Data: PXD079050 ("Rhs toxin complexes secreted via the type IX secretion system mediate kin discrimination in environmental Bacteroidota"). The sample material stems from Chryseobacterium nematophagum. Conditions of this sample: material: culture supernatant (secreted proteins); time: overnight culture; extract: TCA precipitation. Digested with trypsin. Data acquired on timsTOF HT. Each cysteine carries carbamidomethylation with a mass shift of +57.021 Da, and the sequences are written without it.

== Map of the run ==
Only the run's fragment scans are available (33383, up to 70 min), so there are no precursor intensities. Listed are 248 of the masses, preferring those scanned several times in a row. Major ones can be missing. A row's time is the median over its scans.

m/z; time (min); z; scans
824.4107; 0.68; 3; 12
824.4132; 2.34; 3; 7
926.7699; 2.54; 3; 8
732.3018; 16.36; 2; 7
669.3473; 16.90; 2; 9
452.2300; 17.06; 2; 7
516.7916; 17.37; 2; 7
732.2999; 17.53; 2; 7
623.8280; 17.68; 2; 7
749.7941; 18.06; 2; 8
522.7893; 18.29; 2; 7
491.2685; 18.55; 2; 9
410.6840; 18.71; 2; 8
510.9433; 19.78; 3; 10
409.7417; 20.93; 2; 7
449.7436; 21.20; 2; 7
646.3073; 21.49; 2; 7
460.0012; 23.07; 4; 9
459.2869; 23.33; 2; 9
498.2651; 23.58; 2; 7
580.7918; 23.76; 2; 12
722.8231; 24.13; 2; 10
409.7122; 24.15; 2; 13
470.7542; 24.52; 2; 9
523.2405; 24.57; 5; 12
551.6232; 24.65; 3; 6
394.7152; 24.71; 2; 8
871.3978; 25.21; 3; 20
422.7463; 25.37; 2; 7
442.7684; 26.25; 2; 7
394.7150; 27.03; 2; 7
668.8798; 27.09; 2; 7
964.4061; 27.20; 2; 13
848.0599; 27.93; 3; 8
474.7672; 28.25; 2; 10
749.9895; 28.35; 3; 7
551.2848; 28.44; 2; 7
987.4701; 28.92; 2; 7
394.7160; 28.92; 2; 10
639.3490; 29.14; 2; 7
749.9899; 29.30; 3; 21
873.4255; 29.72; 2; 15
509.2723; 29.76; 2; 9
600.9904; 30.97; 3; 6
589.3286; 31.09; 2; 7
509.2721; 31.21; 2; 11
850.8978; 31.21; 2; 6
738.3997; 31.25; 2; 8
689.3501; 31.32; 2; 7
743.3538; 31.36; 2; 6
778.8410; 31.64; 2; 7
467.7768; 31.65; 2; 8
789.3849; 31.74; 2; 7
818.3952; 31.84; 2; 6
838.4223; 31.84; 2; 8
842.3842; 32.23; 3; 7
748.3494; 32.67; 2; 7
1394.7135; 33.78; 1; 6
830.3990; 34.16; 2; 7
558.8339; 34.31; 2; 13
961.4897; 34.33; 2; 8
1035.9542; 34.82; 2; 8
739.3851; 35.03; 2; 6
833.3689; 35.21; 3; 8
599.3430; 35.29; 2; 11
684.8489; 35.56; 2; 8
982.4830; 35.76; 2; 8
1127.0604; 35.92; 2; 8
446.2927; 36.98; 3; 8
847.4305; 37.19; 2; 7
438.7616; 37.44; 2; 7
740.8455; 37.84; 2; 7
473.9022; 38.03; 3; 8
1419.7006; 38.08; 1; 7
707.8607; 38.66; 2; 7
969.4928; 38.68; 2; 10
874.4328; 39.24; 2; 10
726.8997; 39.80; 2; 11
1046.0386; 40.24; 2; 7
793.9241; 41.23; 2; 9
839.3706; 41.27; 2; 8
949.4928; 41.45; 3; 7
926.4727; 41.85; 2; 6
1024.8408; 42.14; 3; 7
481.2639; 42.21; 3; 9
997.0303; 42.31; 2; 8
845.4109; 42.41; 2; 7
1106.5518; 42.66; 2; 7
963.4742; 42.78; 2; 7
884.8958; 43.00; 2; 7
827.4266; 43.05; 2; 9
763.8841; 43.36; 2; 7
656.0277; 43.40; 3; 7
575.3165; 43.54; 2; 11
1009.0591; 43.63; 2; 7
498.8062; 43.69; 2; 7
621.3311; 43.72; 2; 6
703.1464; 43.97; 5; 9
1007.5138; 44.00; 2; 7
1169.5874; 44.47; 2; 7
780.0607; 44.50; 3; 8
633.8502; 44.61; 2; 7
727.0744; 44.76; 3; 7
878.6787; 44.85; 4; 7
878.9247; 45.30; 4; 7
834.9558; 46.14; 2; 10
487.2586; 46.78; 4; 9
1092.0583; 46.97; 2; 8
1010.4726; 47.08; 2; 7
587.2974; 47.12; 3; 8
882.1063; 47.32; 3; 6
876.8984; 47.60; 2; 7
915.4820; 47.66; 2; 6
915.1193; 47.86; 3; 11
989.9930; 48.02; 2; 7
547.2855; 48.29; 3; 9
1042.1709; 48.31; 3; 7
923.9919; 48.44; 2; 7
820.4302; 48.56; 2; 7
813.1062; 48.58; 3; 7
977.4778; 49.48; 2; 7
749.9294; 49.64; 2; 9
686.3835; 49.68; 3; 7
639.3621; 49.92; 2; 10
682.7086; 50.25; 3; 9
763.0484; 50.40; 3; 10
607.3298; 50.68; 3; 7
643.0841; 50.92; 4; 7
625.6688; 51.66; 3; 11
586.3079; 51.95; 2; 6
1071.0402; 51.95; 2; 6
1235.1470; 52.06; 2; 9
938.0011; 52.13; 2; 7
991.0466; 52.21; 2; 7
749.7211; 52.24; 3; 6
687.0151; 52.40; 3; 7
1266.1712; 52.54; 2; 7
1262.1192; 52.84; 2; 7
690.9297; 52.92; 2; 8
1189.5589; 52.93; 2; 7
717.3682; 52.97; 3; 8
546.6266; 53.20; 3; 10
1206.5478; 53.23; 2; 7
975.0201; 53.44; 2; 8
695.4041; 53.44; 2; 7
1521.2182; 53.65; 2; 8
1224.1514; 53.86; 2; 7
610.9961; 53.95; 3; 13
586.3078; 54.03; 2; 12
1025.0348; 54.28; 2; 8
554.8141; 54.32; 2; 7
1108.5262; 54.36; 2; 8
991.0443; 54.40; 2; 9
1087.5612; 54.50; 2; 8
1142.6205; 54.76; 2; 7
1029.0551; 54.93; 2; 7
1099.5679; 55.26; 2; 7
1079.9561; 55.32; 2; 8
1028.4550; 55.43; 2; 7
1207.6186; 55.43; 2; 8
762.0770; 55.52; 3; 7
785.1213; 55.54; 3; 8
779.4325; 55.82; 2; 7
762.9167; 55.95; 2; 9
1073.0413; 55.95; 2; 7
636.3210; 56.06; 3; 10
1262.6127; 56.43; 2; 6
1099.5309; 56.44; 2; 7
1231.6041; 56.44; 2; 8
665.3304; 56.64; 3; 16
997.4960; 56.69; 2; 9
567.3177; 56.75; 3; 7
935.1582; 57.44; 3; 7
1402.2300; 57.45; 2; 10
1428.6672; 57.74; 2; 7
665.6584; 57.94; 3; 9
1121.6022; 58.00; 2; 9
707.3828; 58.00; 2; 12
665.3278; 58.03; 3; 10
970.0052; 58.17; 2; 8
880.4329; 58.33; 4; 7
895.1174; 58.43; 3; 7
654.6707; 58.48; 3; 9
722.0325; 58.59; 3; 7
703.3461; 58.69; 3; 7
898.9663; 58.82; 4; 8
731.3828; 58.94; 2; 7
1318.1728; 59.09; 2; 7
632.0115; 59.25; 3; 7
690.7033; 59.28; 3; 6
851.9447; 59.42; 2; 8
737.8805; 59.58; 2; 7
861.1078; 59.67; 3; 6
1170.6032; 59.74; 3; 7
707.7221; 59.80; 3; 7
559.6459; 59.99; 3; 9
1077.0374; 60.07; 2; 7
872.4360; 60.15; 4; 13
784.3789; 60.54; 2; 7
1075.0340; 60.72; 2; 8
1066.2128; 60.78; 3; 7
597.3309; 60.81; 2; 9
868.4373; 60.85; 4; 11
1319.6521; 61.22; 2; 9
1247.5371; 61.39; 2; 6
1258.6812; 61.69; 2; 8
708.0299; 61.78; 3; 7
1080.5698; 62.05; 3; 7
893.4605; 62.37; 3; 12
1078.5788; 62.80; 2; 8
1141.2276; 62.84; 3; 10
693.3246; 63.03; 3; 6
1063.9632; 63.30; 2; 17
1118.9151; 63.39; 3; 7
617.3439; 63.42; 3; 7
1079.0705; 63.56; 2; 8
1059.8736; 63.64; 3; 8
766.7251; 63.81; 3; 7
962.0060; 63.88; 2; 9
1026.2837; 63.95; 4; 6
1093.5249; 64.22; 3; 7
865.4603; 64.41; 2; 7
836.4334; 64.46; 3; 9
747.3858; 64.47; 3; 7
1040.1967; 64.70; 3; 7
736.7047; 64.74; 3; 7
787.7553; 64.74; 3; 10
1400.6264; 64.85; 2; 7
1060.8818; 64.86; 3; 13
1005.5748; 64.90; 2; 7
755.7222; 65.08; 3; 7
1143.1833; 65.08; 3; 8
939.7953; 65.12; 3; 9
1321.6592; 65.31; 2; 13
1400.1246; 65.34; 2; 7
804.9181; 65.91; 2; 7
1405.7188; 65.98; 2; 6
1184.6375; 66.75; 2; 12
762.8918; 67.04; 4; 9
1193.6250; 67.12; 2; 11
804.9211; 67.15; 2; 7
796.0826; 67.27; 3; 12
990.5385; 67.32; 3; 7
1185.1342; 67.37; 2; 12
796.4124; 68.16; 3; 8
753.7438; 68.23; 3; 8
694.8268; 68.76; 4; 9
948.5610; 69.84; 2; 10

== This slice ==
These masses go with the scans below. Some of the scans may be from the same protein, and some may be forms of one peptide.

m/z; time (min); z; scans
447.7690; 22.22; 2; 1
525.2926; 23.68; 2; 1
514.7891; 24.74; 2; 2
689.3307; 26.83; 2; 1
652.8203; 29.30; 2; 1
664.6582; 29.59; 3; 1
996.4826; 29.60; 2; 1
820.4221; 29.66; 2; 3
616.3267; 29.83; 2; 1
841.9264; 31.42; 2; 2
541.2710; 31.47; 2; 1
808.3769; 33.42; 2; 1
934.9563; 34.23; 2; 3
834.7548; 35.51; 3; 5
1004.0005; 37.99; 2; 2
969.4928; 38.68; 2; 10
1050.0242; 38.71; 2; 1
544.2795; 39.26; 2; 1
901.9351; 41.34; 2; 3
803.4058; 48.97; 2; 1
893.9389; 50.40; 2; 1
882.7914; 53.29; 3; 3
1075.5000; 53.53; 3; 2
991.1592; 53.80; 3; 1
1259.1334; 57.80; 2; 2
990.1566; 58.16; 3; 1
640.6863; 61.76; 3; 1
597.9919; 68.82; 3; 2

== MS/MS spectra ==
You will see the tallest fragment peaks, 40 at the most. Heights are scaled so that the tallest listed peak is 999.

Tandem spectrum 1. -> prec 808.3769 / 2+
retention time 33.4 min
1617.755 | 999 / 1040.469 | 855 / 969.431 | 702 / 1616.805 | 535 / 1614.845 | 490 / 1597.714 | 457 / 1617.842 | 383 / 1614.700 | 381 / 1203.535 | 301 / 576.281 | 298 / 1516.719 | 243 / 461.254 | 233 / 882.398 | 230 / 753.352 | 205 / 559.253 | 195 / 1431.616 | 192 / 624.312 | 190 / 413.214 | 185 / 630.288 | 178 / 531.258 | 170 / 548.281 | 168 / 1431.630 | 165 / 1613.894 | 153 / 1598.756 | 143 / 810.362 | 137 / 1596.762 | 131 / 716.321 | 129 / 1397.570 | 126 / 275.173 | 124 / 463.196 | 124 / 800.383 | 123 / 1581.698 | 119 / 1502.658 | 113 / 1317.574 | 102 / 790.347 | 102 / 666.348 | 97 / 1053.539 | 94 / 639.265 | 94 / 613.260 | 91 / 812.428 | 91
Best candidate: LANNYASEEYWGAK
Confidence in the match: very strong
Protein: Outer membrane protein assembly factor BamD (bamD, A0A3M7L8W8)
Fragment matches: [(275.17, "y3"), (413.21, "b4"), (461.25, "y4"), (463.20, "internal-ANNY"), (548.28, "a5"), (559.25, "b5-17"), (576.28, "b5"), (624.31, "y5"), (630.29, "b6-17"), (716.32, "y12^2+"), (753.35, "y6"), (882.40, "y7"), (969.43, "y8"), (1040.47, "y9"), (1203.54, "y10"), (1317.57, "y11"), (1431.62, "y12"), (1502.66, "y13")]

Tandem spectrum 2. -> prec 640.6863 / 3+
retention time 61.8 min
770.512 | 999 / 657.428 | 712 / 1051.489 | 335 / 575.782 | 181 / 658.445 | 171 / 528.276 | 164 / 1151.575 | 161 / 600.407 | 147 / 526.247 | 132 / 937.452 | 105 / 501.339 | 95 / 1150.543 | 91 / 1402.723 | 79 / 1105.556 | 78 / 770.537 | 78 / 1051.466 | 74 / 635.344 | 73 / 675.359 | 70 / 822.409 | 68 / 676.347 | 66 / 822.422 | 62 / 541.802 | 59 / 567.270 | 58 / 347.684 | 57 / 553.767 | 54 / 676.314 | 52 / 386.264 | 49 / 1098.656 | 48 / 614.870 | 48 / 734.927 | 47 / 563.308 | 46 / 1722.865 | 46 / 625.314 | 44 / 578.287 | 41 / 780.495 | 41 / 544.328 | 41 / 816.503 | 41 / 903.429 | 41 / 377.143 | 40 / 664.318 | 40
Best candidate: KEAAQFFDNVIGVILQK
Confidence in the match: strong
Protein: Outer membrane protein assembly factor BamD (bamD, A0A3M7L8W8)
Fragment matches: [(377.14, "internal-FDN"), (501.34, "y4"), (526.25, "b9^2+"), (528.28, "b5"), (567.27, "b10-17^2+"), (575.78, "b10^2+"), (600.41, "y5"), (657.43, "y6"), (675.36, "b6"), (770.51, "y7"), (822.41, "b7"), (937.45, "b8"), (1051.49, "b9"), (1098.66, "y10"), (1150.54, "b10"), (1402.72, "b13-17")]

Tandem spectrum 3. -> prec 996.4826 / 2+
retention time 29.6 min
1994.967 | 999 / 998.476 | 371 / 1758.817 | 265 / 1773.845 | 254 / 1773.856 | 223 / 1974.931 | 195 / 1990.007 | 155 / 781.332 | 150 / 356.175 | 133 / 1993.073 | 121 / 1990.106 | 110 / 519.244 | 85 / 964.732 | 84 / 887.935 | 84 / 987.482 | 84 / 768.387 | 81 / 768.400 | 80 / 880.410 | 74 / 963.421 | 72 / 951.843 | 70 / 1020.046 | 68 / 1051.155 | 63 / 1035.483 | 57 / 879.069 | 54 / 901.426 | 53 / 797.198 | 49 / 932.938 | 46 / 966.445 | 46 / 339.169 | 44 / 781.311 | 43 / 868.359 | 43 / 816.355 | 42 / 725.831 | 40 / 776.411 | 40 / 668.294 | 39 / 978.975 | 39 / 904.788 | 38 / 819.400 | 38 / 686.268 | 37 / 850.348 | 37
Best candidate: AFHYFDSIKDQDKYSK
Confidence in the match: strong
Protein: Outer membrane protein assembly factor BamD (bamD, A0A3M7L8W8)
Fragment matches: [(356.18, "b3"), (519.24, "b4"), (668.29, "b11-17^2+"), (725.83, "b12-17^2+"), (768.39, "y6"), (781.33, "b6"), (850.35, "b7-18"), (868.36, "b7"), (963.42, "b8-18"), (987.48, "parent-18^2+"), (1758.82, "b14"), (1773.85, "y14")]

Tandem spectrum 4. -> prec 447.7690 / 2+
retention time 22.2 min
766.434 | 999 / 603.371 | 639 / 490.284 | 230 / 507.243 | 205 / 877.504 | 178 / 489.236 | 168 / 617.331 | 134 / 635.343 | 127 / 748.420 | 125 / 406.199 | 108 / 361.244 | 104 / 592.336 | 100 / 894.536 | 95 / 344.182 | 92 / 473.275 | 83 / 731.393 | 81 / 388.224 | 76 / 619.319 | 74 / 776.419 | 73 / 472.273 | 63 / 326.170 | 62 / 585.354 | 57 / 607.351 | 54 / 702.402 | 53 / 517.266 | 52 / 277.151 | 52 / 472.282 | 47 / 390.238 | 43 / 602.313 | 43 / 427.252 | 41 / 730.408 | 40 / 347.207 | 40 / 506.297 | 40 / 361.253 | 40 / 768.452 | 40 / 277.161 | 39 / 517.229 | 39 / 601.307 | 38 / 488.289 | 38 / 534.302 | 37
Best candidate: KYLETLK
Confidence in the match: very strong
Protein: Outer membrane protein assembly factor BamD (bamD, A0A3M7L8W8)
Fragment matches: [(326.17, "internal-LET-18"), (344.18, "internal-LET"), (361.24, "y3"), (388.22, "b3-17"), (406.20, "internal-YLE"), (472.27, "y4-18"), (490.28, "y4"), (506.30, "a4"), (507.24, "internal-YLET"), (517.27, "b4-17"), (534.30, "b4"), (585.35, "y5-18"), (603.37, "y5"), (617.33, "b5-18"), (635.34, "b5"), (730.41, "b6-18"), (731.39, "b6-17"), (748.42, "b6"), (766.43, "y6")]

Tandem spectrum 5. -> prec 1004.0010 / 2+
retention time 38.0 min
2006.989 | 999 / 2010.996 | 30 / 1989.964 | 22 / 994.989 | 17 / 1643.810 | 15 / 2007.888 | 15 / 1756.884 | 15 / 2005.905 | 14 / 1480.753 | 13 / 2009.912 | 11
Best candidate: SYLYSGNYKETLNAIDR
Confidence in the match: weak
Protein: Outer membrane protein assembly factor BamD (bamD, A0A3M7L8W8), if the peptide is right
Fragment matches: [(994.99, "parent-18^2+"), (1480.75, "y13"), (1643.81, "y14"), (1756.88, "y15"), (2006.99, "parent")]

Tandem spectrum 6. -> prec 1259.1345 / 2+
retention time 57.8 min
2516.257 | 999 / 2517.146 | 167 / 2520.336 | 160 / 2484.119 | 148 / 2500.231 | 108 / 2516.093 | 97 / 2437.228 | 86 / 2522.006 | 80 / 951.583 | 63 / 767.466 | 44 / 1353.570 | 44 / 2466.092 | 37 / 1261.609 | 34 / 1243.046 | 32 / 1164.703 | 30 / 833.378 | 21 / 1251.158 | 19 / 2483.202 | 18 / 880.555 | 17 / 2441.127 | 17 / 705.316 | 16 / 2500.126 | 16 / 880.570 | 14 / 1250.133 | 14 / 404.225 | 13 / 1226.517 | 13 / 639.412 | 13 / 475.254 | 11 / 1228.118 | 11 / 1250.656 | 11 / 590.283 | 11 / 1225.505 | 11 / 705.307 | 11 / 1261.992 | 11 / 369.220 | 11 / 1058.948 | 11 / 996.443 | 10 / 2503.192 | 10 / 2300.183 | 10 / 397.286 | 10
Best candidate: ALLVLQEIANVQNDYQDDAQTR
Confidence in the match: strong
Protein: Outer membrane protein assembly factor BamD (bamD, A0A3M7L8W8)
Fragment matches: [(397.29, "b4"), (404.23, "y3"), (475.25, "y4"), (590.28, "y5"), (705.32, "y6"), (767.47, "b7"), (833.38, "y7"), (880.56, "b8"), (951.58, "b9"), (996.44, "y8"), (1164.70, "b11"), (1225.51, "y10"), (1226.52, "y10 isotope"), (1250.13, "parent-18^2+"), (1353.57, "y11")]

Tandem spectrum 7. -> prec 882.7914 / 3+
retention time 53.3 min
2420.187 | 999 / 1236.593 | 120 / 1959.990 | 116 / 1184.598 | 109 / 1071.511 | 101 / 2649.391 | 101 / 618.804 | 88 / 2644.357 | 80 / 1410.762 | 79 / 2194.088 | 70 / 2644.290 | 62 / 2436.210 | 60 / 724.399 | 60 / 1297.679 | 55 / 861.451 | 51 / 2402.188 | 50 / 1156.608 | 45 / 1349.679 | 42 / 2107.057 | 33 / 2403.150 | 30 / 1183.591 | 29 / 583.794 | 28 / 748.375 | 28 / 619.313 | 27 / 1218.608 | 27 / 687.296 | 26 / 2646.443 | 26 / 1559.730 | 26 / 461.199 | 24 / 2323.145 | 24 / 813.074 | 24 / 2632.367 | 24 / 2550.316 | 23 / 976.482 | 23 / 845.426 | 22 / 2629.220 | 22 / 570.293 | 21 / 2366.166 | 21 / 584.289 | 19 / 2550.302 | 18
Best candidate: LLPESFPEKQQLPYDLGYAYFK
Confidence in the match: strong
Protein: Outer membrane protein assembly factor BamD (bamD, A0A3M7L8W8)
Fragment matches: [(618.80, "y10^2+"), (687.30, "internal-PESFPE"), (724.40, "internal-PEKQQL"), (861.45, "y7"), (976.48, "y8"), (1236.59, "y10"), (1297.68, "b11"), (1349.68, "y11"), (1410.76, "b12"), (1959.99, "y16"), (2107.06, "y17"), (2194.09, "y18"), (2323.15, "y19"), (2402.19, "y20-18"), (2403.15, "y20-17"), (2420.19, "y20")]

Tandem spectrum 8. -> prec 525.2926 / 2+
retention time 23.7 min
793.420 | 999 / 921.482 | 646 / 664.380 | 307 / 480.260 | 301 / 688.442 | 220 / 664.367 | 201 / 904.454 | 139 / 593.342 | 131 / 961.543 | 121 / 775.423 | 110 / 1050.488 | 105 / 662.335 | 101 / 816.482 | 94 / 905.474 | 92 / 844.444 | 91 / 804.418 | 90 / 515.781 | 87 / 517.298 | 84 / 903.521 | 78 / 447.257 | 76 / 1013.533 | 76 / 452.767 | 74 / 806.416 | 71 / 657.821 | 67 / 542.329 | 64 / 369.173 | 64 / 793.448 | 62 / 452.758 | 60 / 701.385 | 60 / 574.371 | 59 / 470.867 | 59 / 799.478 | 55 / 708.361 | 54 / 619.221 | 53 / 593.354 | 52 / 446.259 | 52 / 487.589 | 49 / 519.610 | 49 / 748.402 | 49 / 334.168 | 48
Best candidate: KQEALSAFR
Confidence in the match: very strong
Protein: Outer membrane protein assembly factor BamD (bamD, A0A3M7L8W8)
Fragment matches: [(480.26, "y4"), (593.34, "y5"), (664.38, "y6"), (793.42, "y7"), (904.45, "y8-17"), (921.48, "y8")]

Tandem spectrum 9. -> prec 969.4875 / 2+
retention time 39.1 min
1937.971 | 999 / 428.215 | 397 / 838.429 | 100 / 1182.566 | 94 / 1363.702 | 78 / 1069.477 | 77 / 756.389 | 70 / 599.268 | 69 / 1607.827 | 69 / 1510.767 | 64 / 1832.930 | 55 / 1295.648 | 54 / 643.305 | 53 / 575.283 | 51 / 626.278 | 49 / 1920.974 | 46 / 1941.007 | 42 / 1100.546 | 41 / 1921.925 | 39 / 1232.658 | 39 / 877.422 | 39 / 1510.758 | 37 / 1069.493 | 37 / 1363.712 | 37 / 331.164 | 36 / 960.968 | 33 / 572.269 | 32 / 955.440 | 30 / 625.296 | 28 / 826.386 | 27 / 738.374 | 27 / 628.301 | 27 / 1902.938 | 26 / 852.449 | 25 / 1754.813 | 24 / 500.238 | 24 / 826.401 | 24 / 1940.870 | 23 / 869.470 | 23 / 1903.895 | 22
Best candidate: AISEGNALLNENISDSYK
Confidence in the match: strong
Protein: Outer membrane protein assembly factor BamD (bamD, A0A3M7L8W8)
Fragment matches: [(572.27, "b6"), (599.27, "y5"), (625.30, "b7-18"), (626.28, "b7-17"), (643.31, "b7"), (738.37, "b8-18"), (756.39, "b8"), (826.40, "y7"), (852.45, "b9-17"), (869.47, "b9"), (877.42, "y16^2+"), (955.44, "y8"), (960.97, "parent-17^2+"), (1069.48, "y9"), (1182.57, "y10"), (1295.65, "y11")]

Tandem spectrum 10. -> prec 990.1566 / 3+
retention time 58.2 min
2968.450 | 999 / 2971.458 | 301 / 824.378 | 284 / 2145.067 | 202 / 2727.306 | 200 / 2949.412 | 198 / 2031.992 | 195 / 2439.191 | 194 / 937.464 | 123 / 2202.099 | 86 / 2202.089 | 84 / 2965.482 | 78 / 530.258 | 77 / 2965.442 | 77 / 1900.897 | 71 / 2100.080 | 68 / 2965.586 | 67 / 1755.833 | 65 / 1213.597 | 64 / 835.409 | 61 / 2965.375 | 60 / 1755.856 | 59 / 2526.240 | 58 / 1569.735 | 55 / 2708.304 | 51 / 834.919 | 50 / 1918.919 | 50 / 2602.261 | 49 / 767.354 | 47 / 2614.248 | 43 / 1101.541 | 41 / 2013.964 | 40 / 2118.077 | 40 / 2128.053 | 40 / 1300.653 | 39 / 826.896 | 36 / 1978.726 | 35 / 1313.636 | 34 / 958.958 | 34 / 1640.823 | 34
Best candidate: LQNSSPDIDKVDQEVSYLLGTEEFNK
Confidence in the match: strong
Protein: Outer membrane protein assembly factor BamD (bamD, A0A3M7L8W8)
Fragment matches: [(530.26, "b5"), (767.35, "y6"), (824.38, "y7"), (834.92, "b15^2+"), (937.46, "y8"), (1101.54, "b20^2+"), (1213.60, "y10"), (1300.65, "y11"), (1569.74, "b14"), (1755.83, "b16"), (1900.90, "b17-18"), (1918.92, "b17"), (2013.96, "b18-18"), (2031.99, "b18"), (2128.05, "b19-17"), (2145.07, "b19"), (2202.09, "b20"), (2439.19, "y21"), (2526.24, "y22"), (2708.30, "b24"), (2727.31, "y24"), (2968.45, "parent")]

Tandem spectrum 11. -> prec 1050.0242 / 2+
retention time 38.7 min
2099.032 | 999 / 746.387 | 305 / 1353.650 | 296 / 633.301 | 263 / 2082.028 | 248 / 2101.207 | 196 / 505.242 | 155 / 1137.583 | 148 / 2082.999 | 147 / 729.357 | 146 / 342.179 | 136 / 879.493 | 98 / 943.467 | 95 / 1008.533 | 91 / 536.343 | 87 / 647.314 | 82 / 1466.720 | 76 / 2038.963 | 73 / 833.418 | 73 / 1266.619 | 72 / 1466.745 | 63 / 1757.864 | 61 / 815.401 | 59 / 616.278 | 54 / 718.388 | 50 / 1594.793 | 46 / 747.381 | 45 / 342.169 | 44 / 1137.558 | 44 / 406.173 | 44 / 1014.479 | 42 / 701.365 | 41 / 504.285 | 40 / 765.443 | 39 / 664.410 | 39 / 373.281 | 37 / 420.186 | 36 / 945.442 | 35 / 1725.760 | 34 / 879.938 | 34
Best candidate: VNQYQLSEEENTQYILK
Confidence in the match: very strong
Protein: Outer membrane protein assembly factor BamD (bamD, A0A3M7L8W8)
Fragment matches: [(342.18, "b3"), (373.28, "y3"), (406.17, "internal-NQY"), (420.19, "internal-QYQ"), (505.24, "b4"), (536.34, "y4"), (616.28, "b5-17"), (633.30, "b5"), (664.41, "y5"), (718.39, "a6"), (729.36, "b6-17"), (746.39, "b6"), (765.44, "y6"), (815.40, "b7-18"), (833.42, "b7"), (879.49, "y7"), (943.47, "y15^2+"), (945.44, "b8-17"), (1008.53, "y8"), (1137.58, "y9"), (1266.62, "y10"), (1353.65, "y11"), (1466.75, "y12"), (1594.79, "y13"), (1757.86, "y14"), (2099.03, "parent")]

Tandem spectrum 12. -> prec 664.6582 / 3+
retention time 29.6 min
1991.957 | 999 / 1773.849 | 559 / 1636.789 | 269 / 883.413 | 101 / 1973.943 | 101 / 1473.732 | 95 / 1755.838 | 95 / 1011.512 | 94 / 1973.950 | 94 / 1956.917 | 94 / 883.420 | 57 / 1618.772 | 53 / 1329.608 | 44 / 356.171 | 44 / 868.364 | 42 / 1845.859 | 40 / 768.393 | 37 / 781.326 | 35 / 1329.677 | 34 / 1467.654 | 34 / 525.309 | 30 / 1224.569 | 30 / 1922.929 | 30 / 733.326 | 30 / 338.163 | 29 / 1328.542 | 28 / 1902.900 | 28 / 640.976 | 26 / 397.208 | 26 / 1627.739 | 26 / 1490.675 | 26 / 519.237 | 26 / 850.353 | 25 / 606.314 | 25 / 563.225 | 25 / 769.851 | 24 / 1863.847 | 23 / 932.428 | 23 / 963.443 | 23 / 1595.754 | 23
The same neutral mass as scan 3, at another charge and at about the same time. The peaks in common include scan 3's b3, b4, b6, b7, y6 and y14.
Best candidate: AFHYFDSIKDQDKYSK
Confidence in the match: very strong
Protein: Outer membrane protein assembly factor BamD (bamD, A0A3M7L8W8)
Fragment matches: [(338.16, "b3-18"), (356.17, "b3"), (397.21, "y3"), (519.24, "b4"), (525.31, "y4"), (563.23, "internal-HYFD"), (606.31, "y10^2+"), (640.98, "y15^3+"), (768.39, "y6"), (781.33, "b6"), (850.35, "b7-18"), (868.36, "b7"), (883.41, "y7"), (963.44, "b8-18"), (1011.51, "y8"), (1224.57, "b10"), (1467.65, "b12"), (1473.73, "y12"), (1595.75, "b13"), (1618.77, "y13-18"), (1636.79, "y13"), (1755.84, "y14-18"), (1773.85, "y14"), (1845.86, "b15"), (1902.90, "y15-18"), (1991.96, "parent")]

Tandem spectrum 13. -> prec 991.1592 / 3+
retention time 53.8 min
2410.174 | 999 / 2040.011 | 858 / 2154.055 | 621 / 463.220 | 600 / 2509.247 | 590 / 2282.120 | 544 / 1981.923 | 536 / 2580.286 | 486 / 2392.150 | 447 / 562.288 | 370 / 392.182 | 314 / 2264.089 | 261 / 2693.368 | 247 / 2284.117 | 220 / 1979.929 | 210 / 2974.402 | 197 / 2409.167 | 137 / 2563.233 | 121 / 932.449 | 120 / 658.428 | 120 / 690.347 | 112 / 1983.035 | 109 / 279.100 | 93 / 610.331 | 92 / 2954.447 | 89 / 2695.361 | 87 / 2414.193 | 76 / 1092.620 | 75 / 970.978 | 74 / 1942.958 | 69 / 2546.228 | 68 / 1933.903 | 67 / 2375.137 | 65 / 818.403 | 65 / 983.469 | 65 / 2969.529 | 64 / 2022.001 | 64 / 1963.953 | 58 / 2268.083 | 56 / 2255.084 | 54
Best candidate: DYLAVQQNPSENDLYEMGFVAAQLKK
Confidence in the match: strong
Protein: Outer membrane protein assembly factor BamD (bamD, A0A3M7L8W8)
Fragment matches: [(279.10, "b2"), (392.18, "b3"), (463.22, "b4"), (562.29, "b5"), (658.43, "y6"), (690.35, "b6"), (818.40, "b7"), (932.45, "b8"), (1092.62, "y10"), (1942.96, "y17"), (2022.00, "y18-18"), (2040.01, "y18"), (2154.06, "y19"), (2264.09, "y20-18"), (2282.12, "y20"), (2392.15, "y21-18"), (2410.17, "y21"), (2509.25, "y22"), (2563.23, "y23-17"), (2580.29, "y23"), (2693.37, "y24")]

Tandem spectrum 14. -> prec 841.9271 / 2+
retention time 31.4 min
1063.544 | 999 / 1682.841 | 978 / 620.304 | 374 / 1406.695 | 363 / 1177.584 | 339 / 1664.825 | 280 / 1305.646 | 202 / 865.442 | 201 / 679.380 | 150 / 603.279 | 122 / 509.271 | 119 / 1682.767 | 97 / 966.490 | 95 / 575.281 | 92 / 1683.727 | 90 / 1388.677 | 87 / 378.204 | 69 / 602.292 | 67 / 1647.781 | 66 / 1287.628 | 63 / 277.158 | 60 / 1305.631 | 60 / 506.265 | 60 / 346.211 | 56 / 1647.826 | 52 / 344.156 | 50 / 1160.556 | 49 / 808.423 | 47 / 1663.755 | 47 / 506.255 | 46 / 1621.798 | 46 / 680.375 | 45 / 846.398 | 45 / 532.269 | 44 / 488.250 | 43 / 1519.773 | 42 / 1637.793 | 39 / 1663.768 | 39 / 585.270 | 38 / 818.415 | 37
Best candidate: YLTQNPTGEGLYQAK
Confidence in the match: very strong
Protein: Outer membrane protein assembly factor BamD (bamD, A0A3M7L8W8)
Fragment matches: [(277.16, "b2"), (344.16, "internal-TQN"), (346.21, "y3"), (378.20, "b3"), (488.25, "b4-18"), (506.27, "b4"), (509.27, "y4"), (532.27, "y10^2+"), (602.29, "b5-18"), (603.28, "b5-17"), (620.30, "b5"), (679.38, "y6"), (808.42, "y7"), (818.42, "b7"), (865.44, "y8"), (966.49, "y9"), (1063.54, "y10"), (1160.56, "y11-17"), (1177.58, "y11"), (1287.63, "y12-18"), (1305.65, "y12"), (1388.68, "y13-18"), (1406.70, "y13"), (1519.77, "y14"), (1682.84, "parent")]

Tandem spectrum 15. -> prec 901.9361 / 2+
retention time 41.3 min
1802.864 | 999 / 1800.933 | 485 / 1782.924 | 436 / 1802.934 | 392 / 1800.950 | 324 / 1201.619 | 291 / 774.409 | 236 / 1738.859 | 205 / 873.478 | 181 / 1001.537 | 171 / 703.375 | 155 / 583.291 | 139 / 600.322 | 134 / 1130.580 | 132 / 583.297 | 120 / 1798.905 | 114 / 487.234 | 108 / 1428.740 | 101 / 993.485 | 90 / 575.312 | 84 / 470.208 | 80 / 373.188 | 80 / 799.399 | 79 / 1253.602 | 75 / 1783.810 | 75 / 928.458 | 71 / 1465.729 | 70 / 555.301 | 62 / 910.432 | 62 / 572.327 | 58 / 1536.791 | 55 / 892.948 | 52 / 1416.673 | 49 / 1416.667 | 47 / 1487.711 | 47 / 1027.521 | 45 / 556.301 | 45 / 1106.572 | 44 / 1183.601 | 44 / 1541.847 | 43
Best candidate: SDIAYM(+15.99)LGHLYYANR
Confidence in the match: strong
Protein: Outer membrane protein assembly factor BamD (bamD, A0A3M7L8W8)
Fragment matches: [(799.40, "y6"), (993.49, "y8"), (1106.57, "y9"), (1253.60, "y10"), (1416.67, "y11"), (1487.71, "y12"), (1536.79, "y13-64")]
Likely co-fragmented peptide: QMINIAEQVAQNNSIK, charge 2, m/z 900.97; its peaks: b3 373.19, b4 487.23, y5 575.31, y6 703.38, y7 774.41, y8 873.48, b8 928.46, y9 1001.54, b9 1027.52, y10 1130.58, y11 1201.62, y13 1428.74

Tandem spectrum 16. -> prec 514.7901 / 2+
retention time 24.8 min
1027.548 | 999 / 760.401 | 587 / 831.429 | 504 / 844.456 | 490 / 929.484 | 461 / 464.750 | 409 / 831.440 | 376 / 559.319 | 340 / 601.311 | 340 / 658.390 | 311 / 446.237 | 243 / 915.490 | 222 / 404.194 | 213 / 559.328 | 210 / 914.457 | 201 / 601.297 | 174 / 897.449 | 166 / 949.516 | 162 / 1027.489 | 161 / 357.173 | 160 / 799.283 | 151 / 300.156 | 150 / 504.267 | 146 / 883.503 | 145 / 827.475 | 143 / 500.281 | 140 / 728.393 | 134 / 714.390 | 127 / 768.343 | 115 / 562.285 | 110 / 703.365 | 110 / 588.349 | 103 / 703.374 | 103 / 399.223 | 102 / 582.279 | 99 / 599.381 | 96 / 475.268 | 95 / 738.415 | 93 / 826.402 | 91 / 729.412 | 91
Best candidate: LADAVIANNK
Confidence in the match: very strong
Protein: Outer membrane protein assembly factor BamD (bamD, A0A3M7L8W8)
Fragment matches: [(300.16, "b3"), (399.22, "internal-DAVI"), (446.24, "y4"), (559.32, "y5"), (658.39, "y6"), (844.46, "y8"), (915.49, "y9")]

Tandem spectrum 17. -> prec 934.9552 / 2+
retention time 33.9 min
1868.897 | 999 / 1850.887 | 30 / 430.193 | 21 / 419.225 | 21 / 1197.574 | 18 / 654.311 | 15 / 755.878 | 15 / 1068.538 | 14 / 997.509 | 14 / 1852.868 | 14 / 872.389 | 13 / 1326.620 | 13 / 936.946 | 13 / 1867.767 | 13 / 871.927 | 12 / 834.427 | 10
Best candidate: GATEALEEAYKTADGSQK
Confidence in the match: strong
Protein: Outer membrane protein assembly factor BamD (bamD, A0A3M7L8W8)
Fragment matches: [(419.23, "y4"), (430.19, "b5"), (654.31, "b7-18"), (755.88, "y14^2+"), (834.43, "y8"), (872.39, "b9"), (997.51, "y9"), (1068.54, "y10"), (1197.57, "y11"), (1326.62, "y12"), (1868.90, "parent")]

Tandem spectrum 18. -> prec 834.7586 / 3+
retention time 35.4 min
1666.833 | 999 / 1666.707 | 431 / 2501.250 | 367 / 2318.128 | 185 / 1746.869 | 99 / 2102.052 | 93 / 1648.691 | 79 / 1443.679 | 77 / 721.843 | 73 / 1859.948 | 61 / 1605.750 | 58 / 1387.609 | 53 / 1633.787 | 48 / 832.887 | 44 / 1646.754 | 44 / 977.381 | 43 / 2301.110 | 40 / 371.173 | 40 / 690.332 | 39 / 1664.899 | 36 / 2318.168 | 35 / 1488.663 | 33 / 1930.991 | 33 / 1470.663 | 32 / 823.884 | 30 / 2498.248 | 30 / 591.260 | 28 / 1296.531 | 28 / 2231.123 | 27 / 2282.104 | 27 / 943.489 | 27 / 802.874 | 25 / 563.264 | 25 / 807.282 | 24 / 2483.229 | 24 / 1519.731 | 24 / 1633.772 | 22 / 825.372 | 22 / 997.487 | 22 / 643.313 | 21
Compared with scan 9, the neutral mass is about 564.29 Da heavier. Recurring here: scan 9's b7. Moved by the same mass: that scan's y8 to 1519.73 (y13 here), y9 to 1633.79 (y14 here), y10 to 1746.87 (y15 here), y11 to 1859.95 (y16 here).
Best candidate: AISEGNALLNENISDSYKAEVHK
Confidence in the match: strong
Protein: Outer membrane protein assembly factor BamD (bamD, A0A3M7L8W8)
Fragment matches: [(643.31, "b7"), (1519.73, "y13"), (1633.79, "y14"), (1746.87, "y15"), (1859.95, "y16"), (1930.99, "y17"), (2102.05, "y19"), (2301.11, "y21-17"), (2318.13, "y21")]

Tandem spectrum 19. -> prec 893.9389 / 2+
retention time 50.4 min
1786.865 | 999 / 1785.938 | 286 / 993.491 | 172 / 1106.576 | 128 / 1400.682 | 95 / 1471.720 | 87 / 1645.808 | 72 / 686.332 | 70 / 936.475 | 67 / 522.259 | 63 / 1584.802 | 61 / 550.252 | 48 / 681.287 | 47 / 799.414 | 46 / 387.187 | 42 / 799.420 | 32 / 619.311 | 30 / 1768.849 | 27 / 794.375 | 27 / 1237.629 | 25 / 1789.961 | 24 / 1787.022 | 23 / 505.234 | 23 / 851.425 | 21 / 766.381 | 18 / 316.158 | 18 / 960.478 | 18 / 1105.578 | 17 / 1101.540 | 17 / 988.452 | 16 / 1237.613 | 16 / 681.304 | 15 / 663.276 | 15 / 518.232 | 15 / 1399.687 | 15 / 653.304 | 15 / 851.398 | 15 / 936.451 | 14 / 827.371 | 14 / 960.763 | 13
Against scan 15, the neutral mass is about 15.99 Da lighter. Recurring here: scan 15's y6, y8 and y9. Shifted by that mass: that scan's y10 to 1237.61, y11 to 1400.68, y12 to 1471.72.
Best candidate: SDIAYMLGHLYYANR
Confidence in the match: very strong
Protein: Outer membrane protein assembly factor BamD (bamD, A0A3M7L8W8)
Fragment matches: [(387.19, "b4"), (522.26, "a5"), (550.25, "b5"), (619.31, "y10^2+"), (663.28, "b6-18"), (681.29, "b6"), (686.33, "y5"), (766.38, "a7"), (794.38, "b7"), (799.41, "y6"), (851.40, "b8"), (936.48, "y7"), (988.45, "b9"), (993.49, "y8"), (1101.54, "b10"), (1106.58, "y9"), (1237.61, "y10"), (1400.68, "y11"), (1471.72, "y12"), (1584.80, "y13"), (1786.87, "parent")]

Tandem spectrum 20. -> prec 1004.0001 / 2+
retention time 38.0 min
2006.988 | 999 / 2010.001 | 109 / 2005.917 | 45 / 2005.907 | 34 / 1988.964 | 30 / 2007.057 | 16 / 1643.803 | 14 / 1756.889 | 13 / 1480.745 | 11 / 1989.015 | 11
Best candidate: SYLYSGNYKETLNAIDR
Confidence in the match: weak
Protein: Outer membrane protein assembly factor BamD (bamD, A0A3M7L8W8), if the peptide is right
Fragment matches: [(1480.75, "y13"), (1643.80, "y14"), (1756.89, "y15"), (2006.99, "parent")]

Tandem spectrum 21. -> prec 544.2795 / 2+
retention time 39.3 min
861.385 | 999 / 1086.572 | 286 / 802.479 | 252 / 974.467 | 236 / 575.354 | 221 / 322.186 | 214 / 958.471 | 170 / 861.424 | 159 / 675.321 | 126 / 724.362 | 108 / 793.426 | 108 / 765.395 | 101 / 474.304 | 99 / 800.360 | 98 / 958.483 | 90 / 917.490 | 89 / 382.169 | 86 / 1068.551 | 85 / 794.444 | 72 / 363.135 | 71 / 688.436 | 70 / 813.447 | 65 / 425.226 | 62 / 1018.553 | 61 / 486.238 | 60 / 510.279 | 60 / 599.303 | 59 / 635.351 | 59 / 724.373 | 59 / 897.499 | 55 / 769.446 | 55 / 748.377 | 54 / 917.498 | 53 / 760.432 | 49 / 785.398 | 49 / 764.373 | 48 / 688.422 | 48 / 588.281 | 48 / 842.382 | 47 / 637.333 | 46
Best candidate: IIGESYFMK
Confidence in the match: very strong
Protein: Outer membrane protein assembly factor BamD (bamD, A0A3M7L8W8)
Fragment matches: [(425.23, "y3"), (588.28, "y4"), (675.32, "y5"), (861.39, "y7"), (974.47, "y8")]

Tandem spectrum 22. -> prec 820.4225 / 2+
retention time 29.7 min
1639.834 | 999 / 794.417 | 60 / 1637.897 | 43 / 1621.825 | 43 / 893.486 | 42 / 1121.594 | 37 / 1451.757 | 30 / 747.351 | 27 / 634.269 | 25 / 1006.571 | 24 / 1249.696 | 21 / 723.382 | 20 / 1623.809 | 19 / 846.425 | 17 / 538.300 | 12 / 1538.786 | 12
Best candidate: TSSDKDLVANASIYR
Confidence in the match: very strong
Protein: Outer membrane protein assembly factor BamD (bamD, A0A3M7L8W8)
Fragment matches: [(538.30, "y4"), (634.27, "b6"), (723.38, "y6"), (747.35, "b7"), (794.42, "y7"), (846.43, "b8"), (893.49, "y8"), (1006.57, "y9"), (1121.59, "y10"), (1249.70, "y11"), (1451.76, "y13"), (1538.79, "y14"), (1639.83, "parent")]

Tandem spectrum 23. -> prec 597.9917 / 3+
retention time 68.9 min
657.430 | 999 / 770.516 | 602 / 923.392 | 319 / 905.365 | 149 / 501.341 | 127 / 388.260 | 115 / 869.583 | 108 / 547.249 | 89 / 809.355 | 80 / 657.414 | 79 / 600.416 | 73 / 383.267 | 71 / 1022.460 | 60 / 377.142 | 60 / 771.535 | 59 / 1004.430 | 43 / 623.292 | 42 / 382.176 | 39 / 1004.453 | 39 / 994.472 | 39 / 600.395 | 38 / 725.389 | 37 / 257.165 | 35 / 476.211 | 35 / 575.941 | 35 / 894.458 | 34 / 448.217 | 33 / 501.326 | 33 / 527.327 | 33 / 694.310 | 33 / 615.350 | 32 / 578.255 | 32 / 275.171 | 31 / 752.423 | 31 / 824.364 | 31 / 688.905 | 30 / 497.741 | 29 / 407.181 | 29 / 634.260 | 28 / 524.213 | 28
Relative to scan 2, the neutral mass is about 128.08 Da lighter. Recurring here: scan 2's y4, y5, y6 and y7. Shifted by that mass: scan 2's b8 to 809.36 (b7 here), b9 to 923.39 (b8 here), b10 to 1022.46 (b9 here).
Best candidate: EAAQFFDNVIGVILQK
Confidence in the match: very strong
Protein: Outer membrane protein assembly factor BamD (bamD, A0A3M7L8W8)
Fragment matches: [(275.17, "y2"), (382.18, "b4-18"), (383.27, "internal-IGVI"), (388.26, "y3"), (476.21, "internal-FDNV"), (501.34, "y4"), (524.21, "internal-FFDN"), (547.25, "b5"), (600.42, "y5"), (657.43, "y6"), (752.42, "y13-17^2+"), (770.52, "y7"), (809.36, "b7"), (869.58, "y8"), (923.39, "b8"), (994.47, "a9"), (1004.45, "b9-18"), (1022.46, "b9")]

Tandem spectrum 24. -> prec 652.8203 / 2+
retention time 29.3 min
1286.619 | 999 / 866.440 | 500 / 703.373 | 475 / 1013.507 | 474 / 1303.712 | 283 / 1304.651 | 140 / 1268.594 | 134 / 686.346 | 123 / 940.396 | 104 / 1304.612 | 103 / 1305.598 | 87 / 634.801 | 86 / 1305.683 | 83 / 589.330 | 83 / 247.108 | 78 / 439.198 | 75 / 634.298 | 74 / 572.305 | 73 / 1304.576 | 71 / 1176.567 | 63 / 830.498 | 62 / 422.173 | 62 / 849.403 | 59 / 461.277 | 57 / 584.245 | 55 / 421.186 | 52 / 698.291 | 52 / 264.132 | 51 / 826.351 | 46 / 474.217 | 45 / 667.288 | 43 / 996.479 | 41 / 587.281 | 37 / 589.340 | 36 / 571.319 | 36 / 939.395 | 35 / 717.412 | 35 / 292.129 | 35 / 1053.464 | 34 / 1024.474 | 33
Best candidate: QYFYNQNLSK
Confidence in the match: very strong
Protein: Outer membrane protein assembly factor BamD (bamD, A0A3M7L8W8)
Fragment matches: [(264.13, "a2"), (292.13, "b2"), (421.19, "b3-18"), (422.17, "b3-17"), (439.20, "b3"), (461.28, "y4"), (571.32, "y5-18"), (572.31, "y5-17"), (584.25, "b4-18"), (589.33, "y5"), (686.35, "y6-17"), (698.29, "b5-18"), (703.37, "y6"), (826.35, "b6-18"), (849.40, "y7-17"), (866.44, "y7"), (940.40, "b7-18"), (996.48, "y8-17"), (1013.51, "y8"), (1176.57, "y9")]

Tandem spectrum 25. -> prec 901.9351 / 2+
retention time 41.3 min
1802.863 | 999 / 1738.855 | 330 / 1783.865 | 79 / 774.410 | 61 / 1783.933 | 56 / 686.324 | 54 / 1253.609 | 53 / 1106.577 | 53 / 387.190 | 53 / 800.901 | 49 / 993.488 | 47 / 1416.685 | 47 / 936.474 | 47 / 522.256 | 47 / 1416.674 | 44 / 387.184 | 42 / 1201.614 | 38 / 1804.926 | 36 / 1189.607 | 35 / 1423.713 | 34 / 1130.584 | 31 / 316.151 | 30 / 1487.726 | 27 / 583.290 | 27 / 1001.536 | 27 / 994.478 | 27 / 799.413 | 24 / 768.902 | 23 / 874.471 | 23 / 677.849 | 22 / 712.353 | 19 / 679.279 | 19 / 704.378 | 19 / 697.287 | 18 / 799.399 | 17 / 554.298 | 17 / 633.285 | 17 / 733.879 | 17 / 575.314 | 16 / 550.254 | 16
The same precursor as scan 15 and at about the same time. The peaks in common include scan 15's y6, y8, y9, y10, y11 and y12.
Best candidate: SDIAYM(+15.99)LGHLYYANR
Confidence in the match: very strong
Protein: Outer membrane protein assembly factor BamD (bamD, A0A3M7L8W8)
Fragment matches: [(316.15, "b3"), (387.19, "b4"), (522.26, "a5"), (550.25, "b5"), (633.29, "b6-64"), (679.28, "b6-18"), (686.32, "y5"), (697.29, "b6"), (768.90, "y13-64^2+"), (799.41, "y6"), (800.90, "y13^2+"), (936.47, "y7"), (993.49, "y8"), (1106.58, "y9"), (1189.61, "y10-64"), (1253.61, "y10"), (1416.67, "y11"), (1423.71, "y12-64"), (1487.73, "y12"), (1802.86, "parent")]
Likely co-fragmented peptide: QMINIAEQVAQNNSIK, charge 2, m/z 900.97; its peaks: y5 575.31, y7 774.41, y9 1001.54, y10 1130.58, y11 1201.61

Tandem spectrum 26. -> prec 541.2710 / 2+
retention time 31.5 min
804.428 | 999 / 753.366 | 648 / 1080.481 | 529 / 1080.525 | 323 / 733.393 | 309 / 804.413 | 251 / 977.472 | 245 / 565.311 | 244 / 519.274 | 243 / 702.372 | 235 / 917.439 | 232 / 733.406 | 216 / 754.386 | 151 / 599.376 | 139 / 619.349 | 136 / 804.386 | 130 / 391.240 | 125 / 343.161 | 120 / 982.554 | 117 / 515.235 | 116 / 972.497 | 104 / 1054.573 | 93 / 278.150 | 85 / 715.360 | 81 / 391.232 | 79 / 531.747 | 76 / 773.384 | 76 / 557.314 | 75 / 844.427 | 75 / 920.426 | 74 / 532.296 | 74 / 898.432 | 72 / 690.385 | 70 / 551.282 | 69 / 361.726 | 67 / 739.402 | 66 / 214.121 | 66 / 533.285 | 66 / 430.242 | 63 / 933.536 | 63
Best candidate: NYANVELMK
Confidence in the match: very strong
Protein: Outer membrane protein assembly factor BamD (bamD, A0A3M7L8W8)
Fragment matches: [(278.15, "y2"), (343.16, "internal-NVE"), (391.24, "y3"), (619.35, "y5"), (733.39, "y6"), (804.39, "b7"), (804.43, "y7")]

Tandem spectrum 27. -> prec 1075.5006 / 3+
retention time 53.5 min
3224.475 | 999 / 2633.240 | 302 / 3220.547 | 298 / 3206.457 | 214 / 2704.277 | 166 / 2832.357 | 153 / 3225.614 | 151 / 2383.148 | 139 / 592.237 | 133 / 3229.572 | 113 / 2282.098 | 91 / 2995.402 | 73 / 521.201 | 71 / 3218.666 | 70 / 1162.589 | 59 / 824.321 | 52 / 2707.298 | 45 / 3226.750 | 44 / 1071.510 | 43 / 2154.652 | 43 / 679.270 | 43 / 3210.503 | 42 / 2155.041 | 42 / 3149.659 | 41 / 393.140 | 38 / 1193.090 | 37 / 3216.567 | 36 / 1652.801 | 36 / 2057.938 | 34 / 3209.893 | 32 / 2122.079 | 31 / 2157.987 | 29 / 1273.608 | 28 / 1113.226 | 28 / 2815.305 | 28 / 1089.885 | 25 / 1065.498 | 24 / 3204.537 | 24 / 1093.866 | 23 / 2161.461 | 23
Best candidate: DNYQASYTCDQIIENYKDFPEIVAEAK
Confidence in the match: strong
Protein: Outer membrane protein assembly factor BamD (bamD, A0A3M7L8W8)
Fragment matches: [(393.14, "b3"), (521.20, "b4"), (592.24, "b5"), (679.27, "b6"), (824.32, "b7-18"), (1273.61, "y21^2+"), (1652.80, "y14"), (2122.08, "y18"), (2282.10, "y19"), (2383.15, "y20"), (2633.24, "y22"), (2704.28, "y23"), (2815.31, "y24-17"), (2832.36, "y24"), (2995.40, "y25"), (3224.48, "parent")]

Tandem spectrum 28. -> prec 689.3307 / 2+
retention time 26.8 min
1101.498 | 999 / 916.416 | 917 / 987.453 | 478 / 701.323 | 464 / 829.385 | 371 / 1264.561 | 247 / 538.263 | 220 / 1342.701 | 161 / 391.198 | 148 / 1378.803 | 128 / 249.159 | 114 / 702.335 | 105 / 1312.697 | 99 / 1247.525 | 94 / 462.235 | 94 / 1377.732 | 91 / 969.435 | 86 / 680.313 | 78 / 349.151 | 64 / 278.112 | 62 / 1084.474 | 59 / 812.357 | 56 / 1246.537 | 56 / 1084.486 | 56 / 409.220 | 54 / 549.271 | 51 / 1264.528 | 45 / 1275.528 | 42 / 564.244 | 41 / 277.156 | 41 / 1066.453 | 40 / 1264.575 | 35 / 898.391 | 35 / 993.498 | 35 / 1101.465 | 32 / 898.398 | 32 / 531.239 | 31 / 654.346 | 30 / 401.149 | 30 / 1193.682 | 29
Best candidate: IYNASQYEYAR
Confidence in the match: very strong
Protein: Outer membrane protein assembly factor BamD (bamD, A0A3M7L8W8)
Fragment matches: [(249.16, "a2"), (277.16, "b2"), (278.11, "internal-YN"), (349.15, "internal-YNA"), (391.20, "b3"), (409.22, "y3"), (462.24, "b4"), (538.26, "y4"), (549.27, "b5"), (701.32, "y5"), (812.36, "y6-17"), (829.39, "y6"), (898.40, "y7-18"), (916.42, "y7"), (969.44, "b8"), (987.45, "y8"), (1084.47, "y9-17"), (1101.50, "y9"), (1247.53, "y10-17"), (1264.56, "y10")]

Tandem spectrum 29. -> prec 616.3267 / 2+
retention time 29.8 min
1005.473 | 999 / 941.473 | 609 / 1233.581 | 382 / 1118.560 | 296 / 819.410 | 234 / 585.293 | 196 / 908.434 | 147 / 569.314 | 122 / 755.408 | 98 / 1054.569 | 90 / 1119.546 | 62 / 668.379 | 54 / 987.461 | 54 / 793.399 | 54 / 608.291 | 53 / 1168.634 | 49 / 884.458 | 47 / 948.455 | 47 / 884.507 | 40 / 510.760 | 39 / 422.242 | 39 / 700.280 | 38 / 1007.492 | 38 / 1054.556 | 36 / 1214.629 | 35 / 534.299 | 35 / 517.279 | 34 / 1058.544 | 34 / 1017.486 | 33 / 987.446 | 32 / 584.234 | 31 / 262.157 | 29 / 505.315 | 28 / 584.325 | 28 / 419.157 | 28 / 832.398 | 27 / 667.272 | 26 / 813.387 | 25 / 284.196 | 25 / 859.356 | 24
Compared with scan 21, this peptide measures about 144.09 Da heavier. Moved by the same mass: scan 21's y3 to 569.31 (y4 here), y5 to 819.41 (y6 here), y7 to 1005.47 (y8 here), y8 to 1118.56 (y9 here).
Best candidate: IIGESYFM(+15.99)KK
Confidence in the match: very strong
Protein: Outer membrane protein assembly factor BamD (bamD, A0A3M7L8W8)
Fragment matches: [(284.20, "b3"), (422.24, "y3"), (505.32, "y4-64"), (569.31, "y4"), (584.33, "parent-64^2+"), (668.38, "y5-64"), (755.41, "y6-64"), (819.41, "y6"), (884.46, "y7-64"), (941.47, "y8-64"), (948.46, "y7"), (987.46, "y8-18"), (1005.47, "y8"), (1054.56, "y9-64"), (1118.56, "y9")]

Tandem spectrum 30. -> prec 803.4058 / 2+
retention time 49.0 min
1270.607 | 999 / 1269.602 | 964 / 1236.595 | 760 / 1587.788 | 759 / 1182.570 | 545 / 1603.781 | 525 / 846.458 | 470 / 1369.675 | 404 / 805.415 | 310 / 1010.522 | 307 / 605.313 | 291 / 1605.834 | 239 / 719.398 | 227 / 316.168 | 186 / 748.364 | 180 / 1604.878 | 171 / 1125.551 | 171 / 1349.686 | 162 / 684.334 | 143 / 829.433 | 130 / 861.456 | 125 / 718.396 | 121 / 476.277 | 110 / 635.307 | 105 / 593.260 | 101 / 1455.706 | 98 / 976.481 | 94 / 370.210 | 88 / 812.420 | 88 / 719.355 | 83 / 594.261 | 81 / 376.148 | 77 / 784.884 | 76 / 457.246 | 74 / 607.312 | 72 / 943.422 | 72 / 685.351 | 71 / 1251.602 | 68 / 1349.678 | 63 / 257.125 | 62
Compared with scan 7, the neutral mass is about 1040.56 Da lighter. The peaks in common include that scan's y7, y8, y10 and y11. Shifted by that mass: scan 7's b11 to 257.13 (b2 here), b12 to 370.21 (b3 here).
Best candidate: QQLPYDLGYAYFK
Confidence in the match: strong
Protein: Outer membrane protein assembly factor BamD (bamD, A0A3M7L8W8)
Fragment matches: [(257.13, "b2"), (370.21, "b3"), (457.25, "y3"), (748.36, "y6"), (861.46, "y7"), (976.48, "y8"), (1236.60, "y10"), (1349.68, "y11")]

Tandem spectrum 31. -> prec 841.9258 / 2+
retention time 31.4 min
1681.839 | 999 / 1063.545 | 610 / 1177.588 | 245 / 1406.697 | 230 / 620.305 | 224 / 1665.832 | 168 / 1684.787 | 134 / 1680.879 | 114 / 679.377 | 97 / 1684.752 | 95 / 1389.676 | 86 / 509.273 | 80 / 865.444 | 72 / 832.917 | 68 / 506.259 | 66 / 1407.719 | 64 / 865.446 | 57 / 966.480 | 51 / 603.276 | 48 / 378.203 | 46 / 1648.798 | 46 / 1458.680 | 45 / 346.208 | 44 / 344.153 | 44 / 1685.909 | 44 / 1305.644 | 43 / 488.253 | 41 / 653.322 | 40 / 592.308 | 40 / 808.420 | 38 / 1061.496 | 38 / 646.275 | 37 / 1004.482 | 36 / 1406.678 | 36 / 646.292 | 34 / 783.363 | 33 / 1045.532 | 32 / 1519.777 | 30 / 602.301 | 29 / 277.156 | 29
The same precursor as scan 14 and at about the same time. Shared peaks include that scan's y7, y8, y9, y10, y11, y12, y13 and y14.
Best candidate: YLTQNPTGEGLYQAK
Confidence in the match: very strong
Protein: Outer membrane protein assembly factor BamD (bamD, A0A3M7L8W8)
Fragment matches: [(277.16, "b2"), (346.21, "y3"), (378.20, "b3"), (488.25, "b4-18"), (506.26, "b4"), (509.27, "y4"), (592.31, "a5"), (602.30, "b5-18"), (603.28, "b5-17"), (620.31, "b5"), (653.32, "y12^2+"), (679.38, "y6"), (808.42, "y7"), (832.92, "parent-18^2+"), (865.44, "y8"), (966.48, "y9"), (1004.48, "b9"), (1045.53, "y10-18"), (1061.50, "b10"), (1063.55, "y10"), (1177.59, "y11"), (1305.64, "y12"), (1389.68, "y13-17"), (1406.70, "y13"), (1519.78, "y14")]

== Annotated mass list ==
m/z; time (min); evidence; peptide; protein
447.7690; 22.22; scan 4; KYLETLK; bamD
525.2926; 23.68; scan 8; KQEALSAFR; bamD
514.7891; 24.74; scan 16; LADAVIANNK; bamD
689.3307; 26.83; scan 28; IYNASQYEYAR; bamD
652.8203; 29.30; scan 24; QYFYNQNLSK; bamD
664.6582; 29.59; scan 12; AFHYFDSIKDQDKYSK; bamD
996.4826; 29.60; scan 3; AFHYFDSIKDQDKYSK; bamD
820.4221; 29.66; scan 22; TSSDKDLVANASIYR; bamD
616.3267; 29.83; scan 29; IIGESYFM(+15.99)KK; bamD
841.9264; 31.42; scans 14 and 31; YLTQNPTGEGLYQAK; bamD
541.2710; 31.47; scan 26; NYANVELMK; bamD
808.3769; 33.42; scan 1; LANNYASEEYWGAK; bamD
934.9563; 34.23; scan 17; GATEALEEAYKTADGSQK; bamD
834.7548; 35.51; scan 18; AISEGNALLNENISDSYKAEVHK; bamD
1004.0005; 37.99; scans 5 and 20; SYLYSGNYKETLNAIDR (uncertain); bamD, if the peptide is right
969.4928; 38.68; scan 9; AISEGNALLNENISDSYK; bamD
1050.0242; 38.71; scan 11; VNQYQLSEEENTQYILK; bamD
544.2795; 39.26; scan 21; IIGESYFMK; bamD
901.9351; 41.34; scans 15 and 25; SDIAYM(+15.99)LGHLYYANR; bamD
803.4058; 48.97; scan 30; QQLPYDLGYAYFK; bamD
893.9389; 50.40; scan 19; SDIAYMLGHLYYANR; bamD
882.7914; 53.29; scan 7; LLPESFPEKQQLPYDLGYAYFK; bamD
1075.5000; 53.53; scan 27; DNYQASYTCDQIIENYKDFPEIVAEAK; bamD
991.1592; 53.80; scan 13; DYLAVQQNPSENDLYEMGFVAAQLKK; bamD
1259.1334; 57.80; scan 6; ALLVLQEIANVQNDYQDDAQTR; bamD
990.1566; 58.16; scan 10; LQNSSPDIDKVDQEVSYLLGTEEFNK; bamD
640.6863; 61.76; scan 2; KEAAQFFDNVIGVILQK; bamD
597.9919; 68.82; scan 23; EAAQFFDNVIGVILQK; bamD

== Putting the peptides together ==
- Scans 1, 2, 3, 4, 6, 7, 8, 9, 10, 11, 12, 13, 14, 15, 16, 17, 18, 19, 21, 22, 23, 24, 25, 26, 27, 28, 29, 30 and 31: 25 peptides of Outer membrane protein assembly factor BamD (bamD, A0A3M7L8W8). These scans cover residues 45-65, 68-84, 131-147, 160-192, 197-212, 231-263, 274-299, 335-343, 420-445, 495-516, 637-651, 744-758, 774-795, 811-817, 826-834, 848-857, 926-939 and 953-979 of its 987 residues. Scans 5 and 20 may belong here too.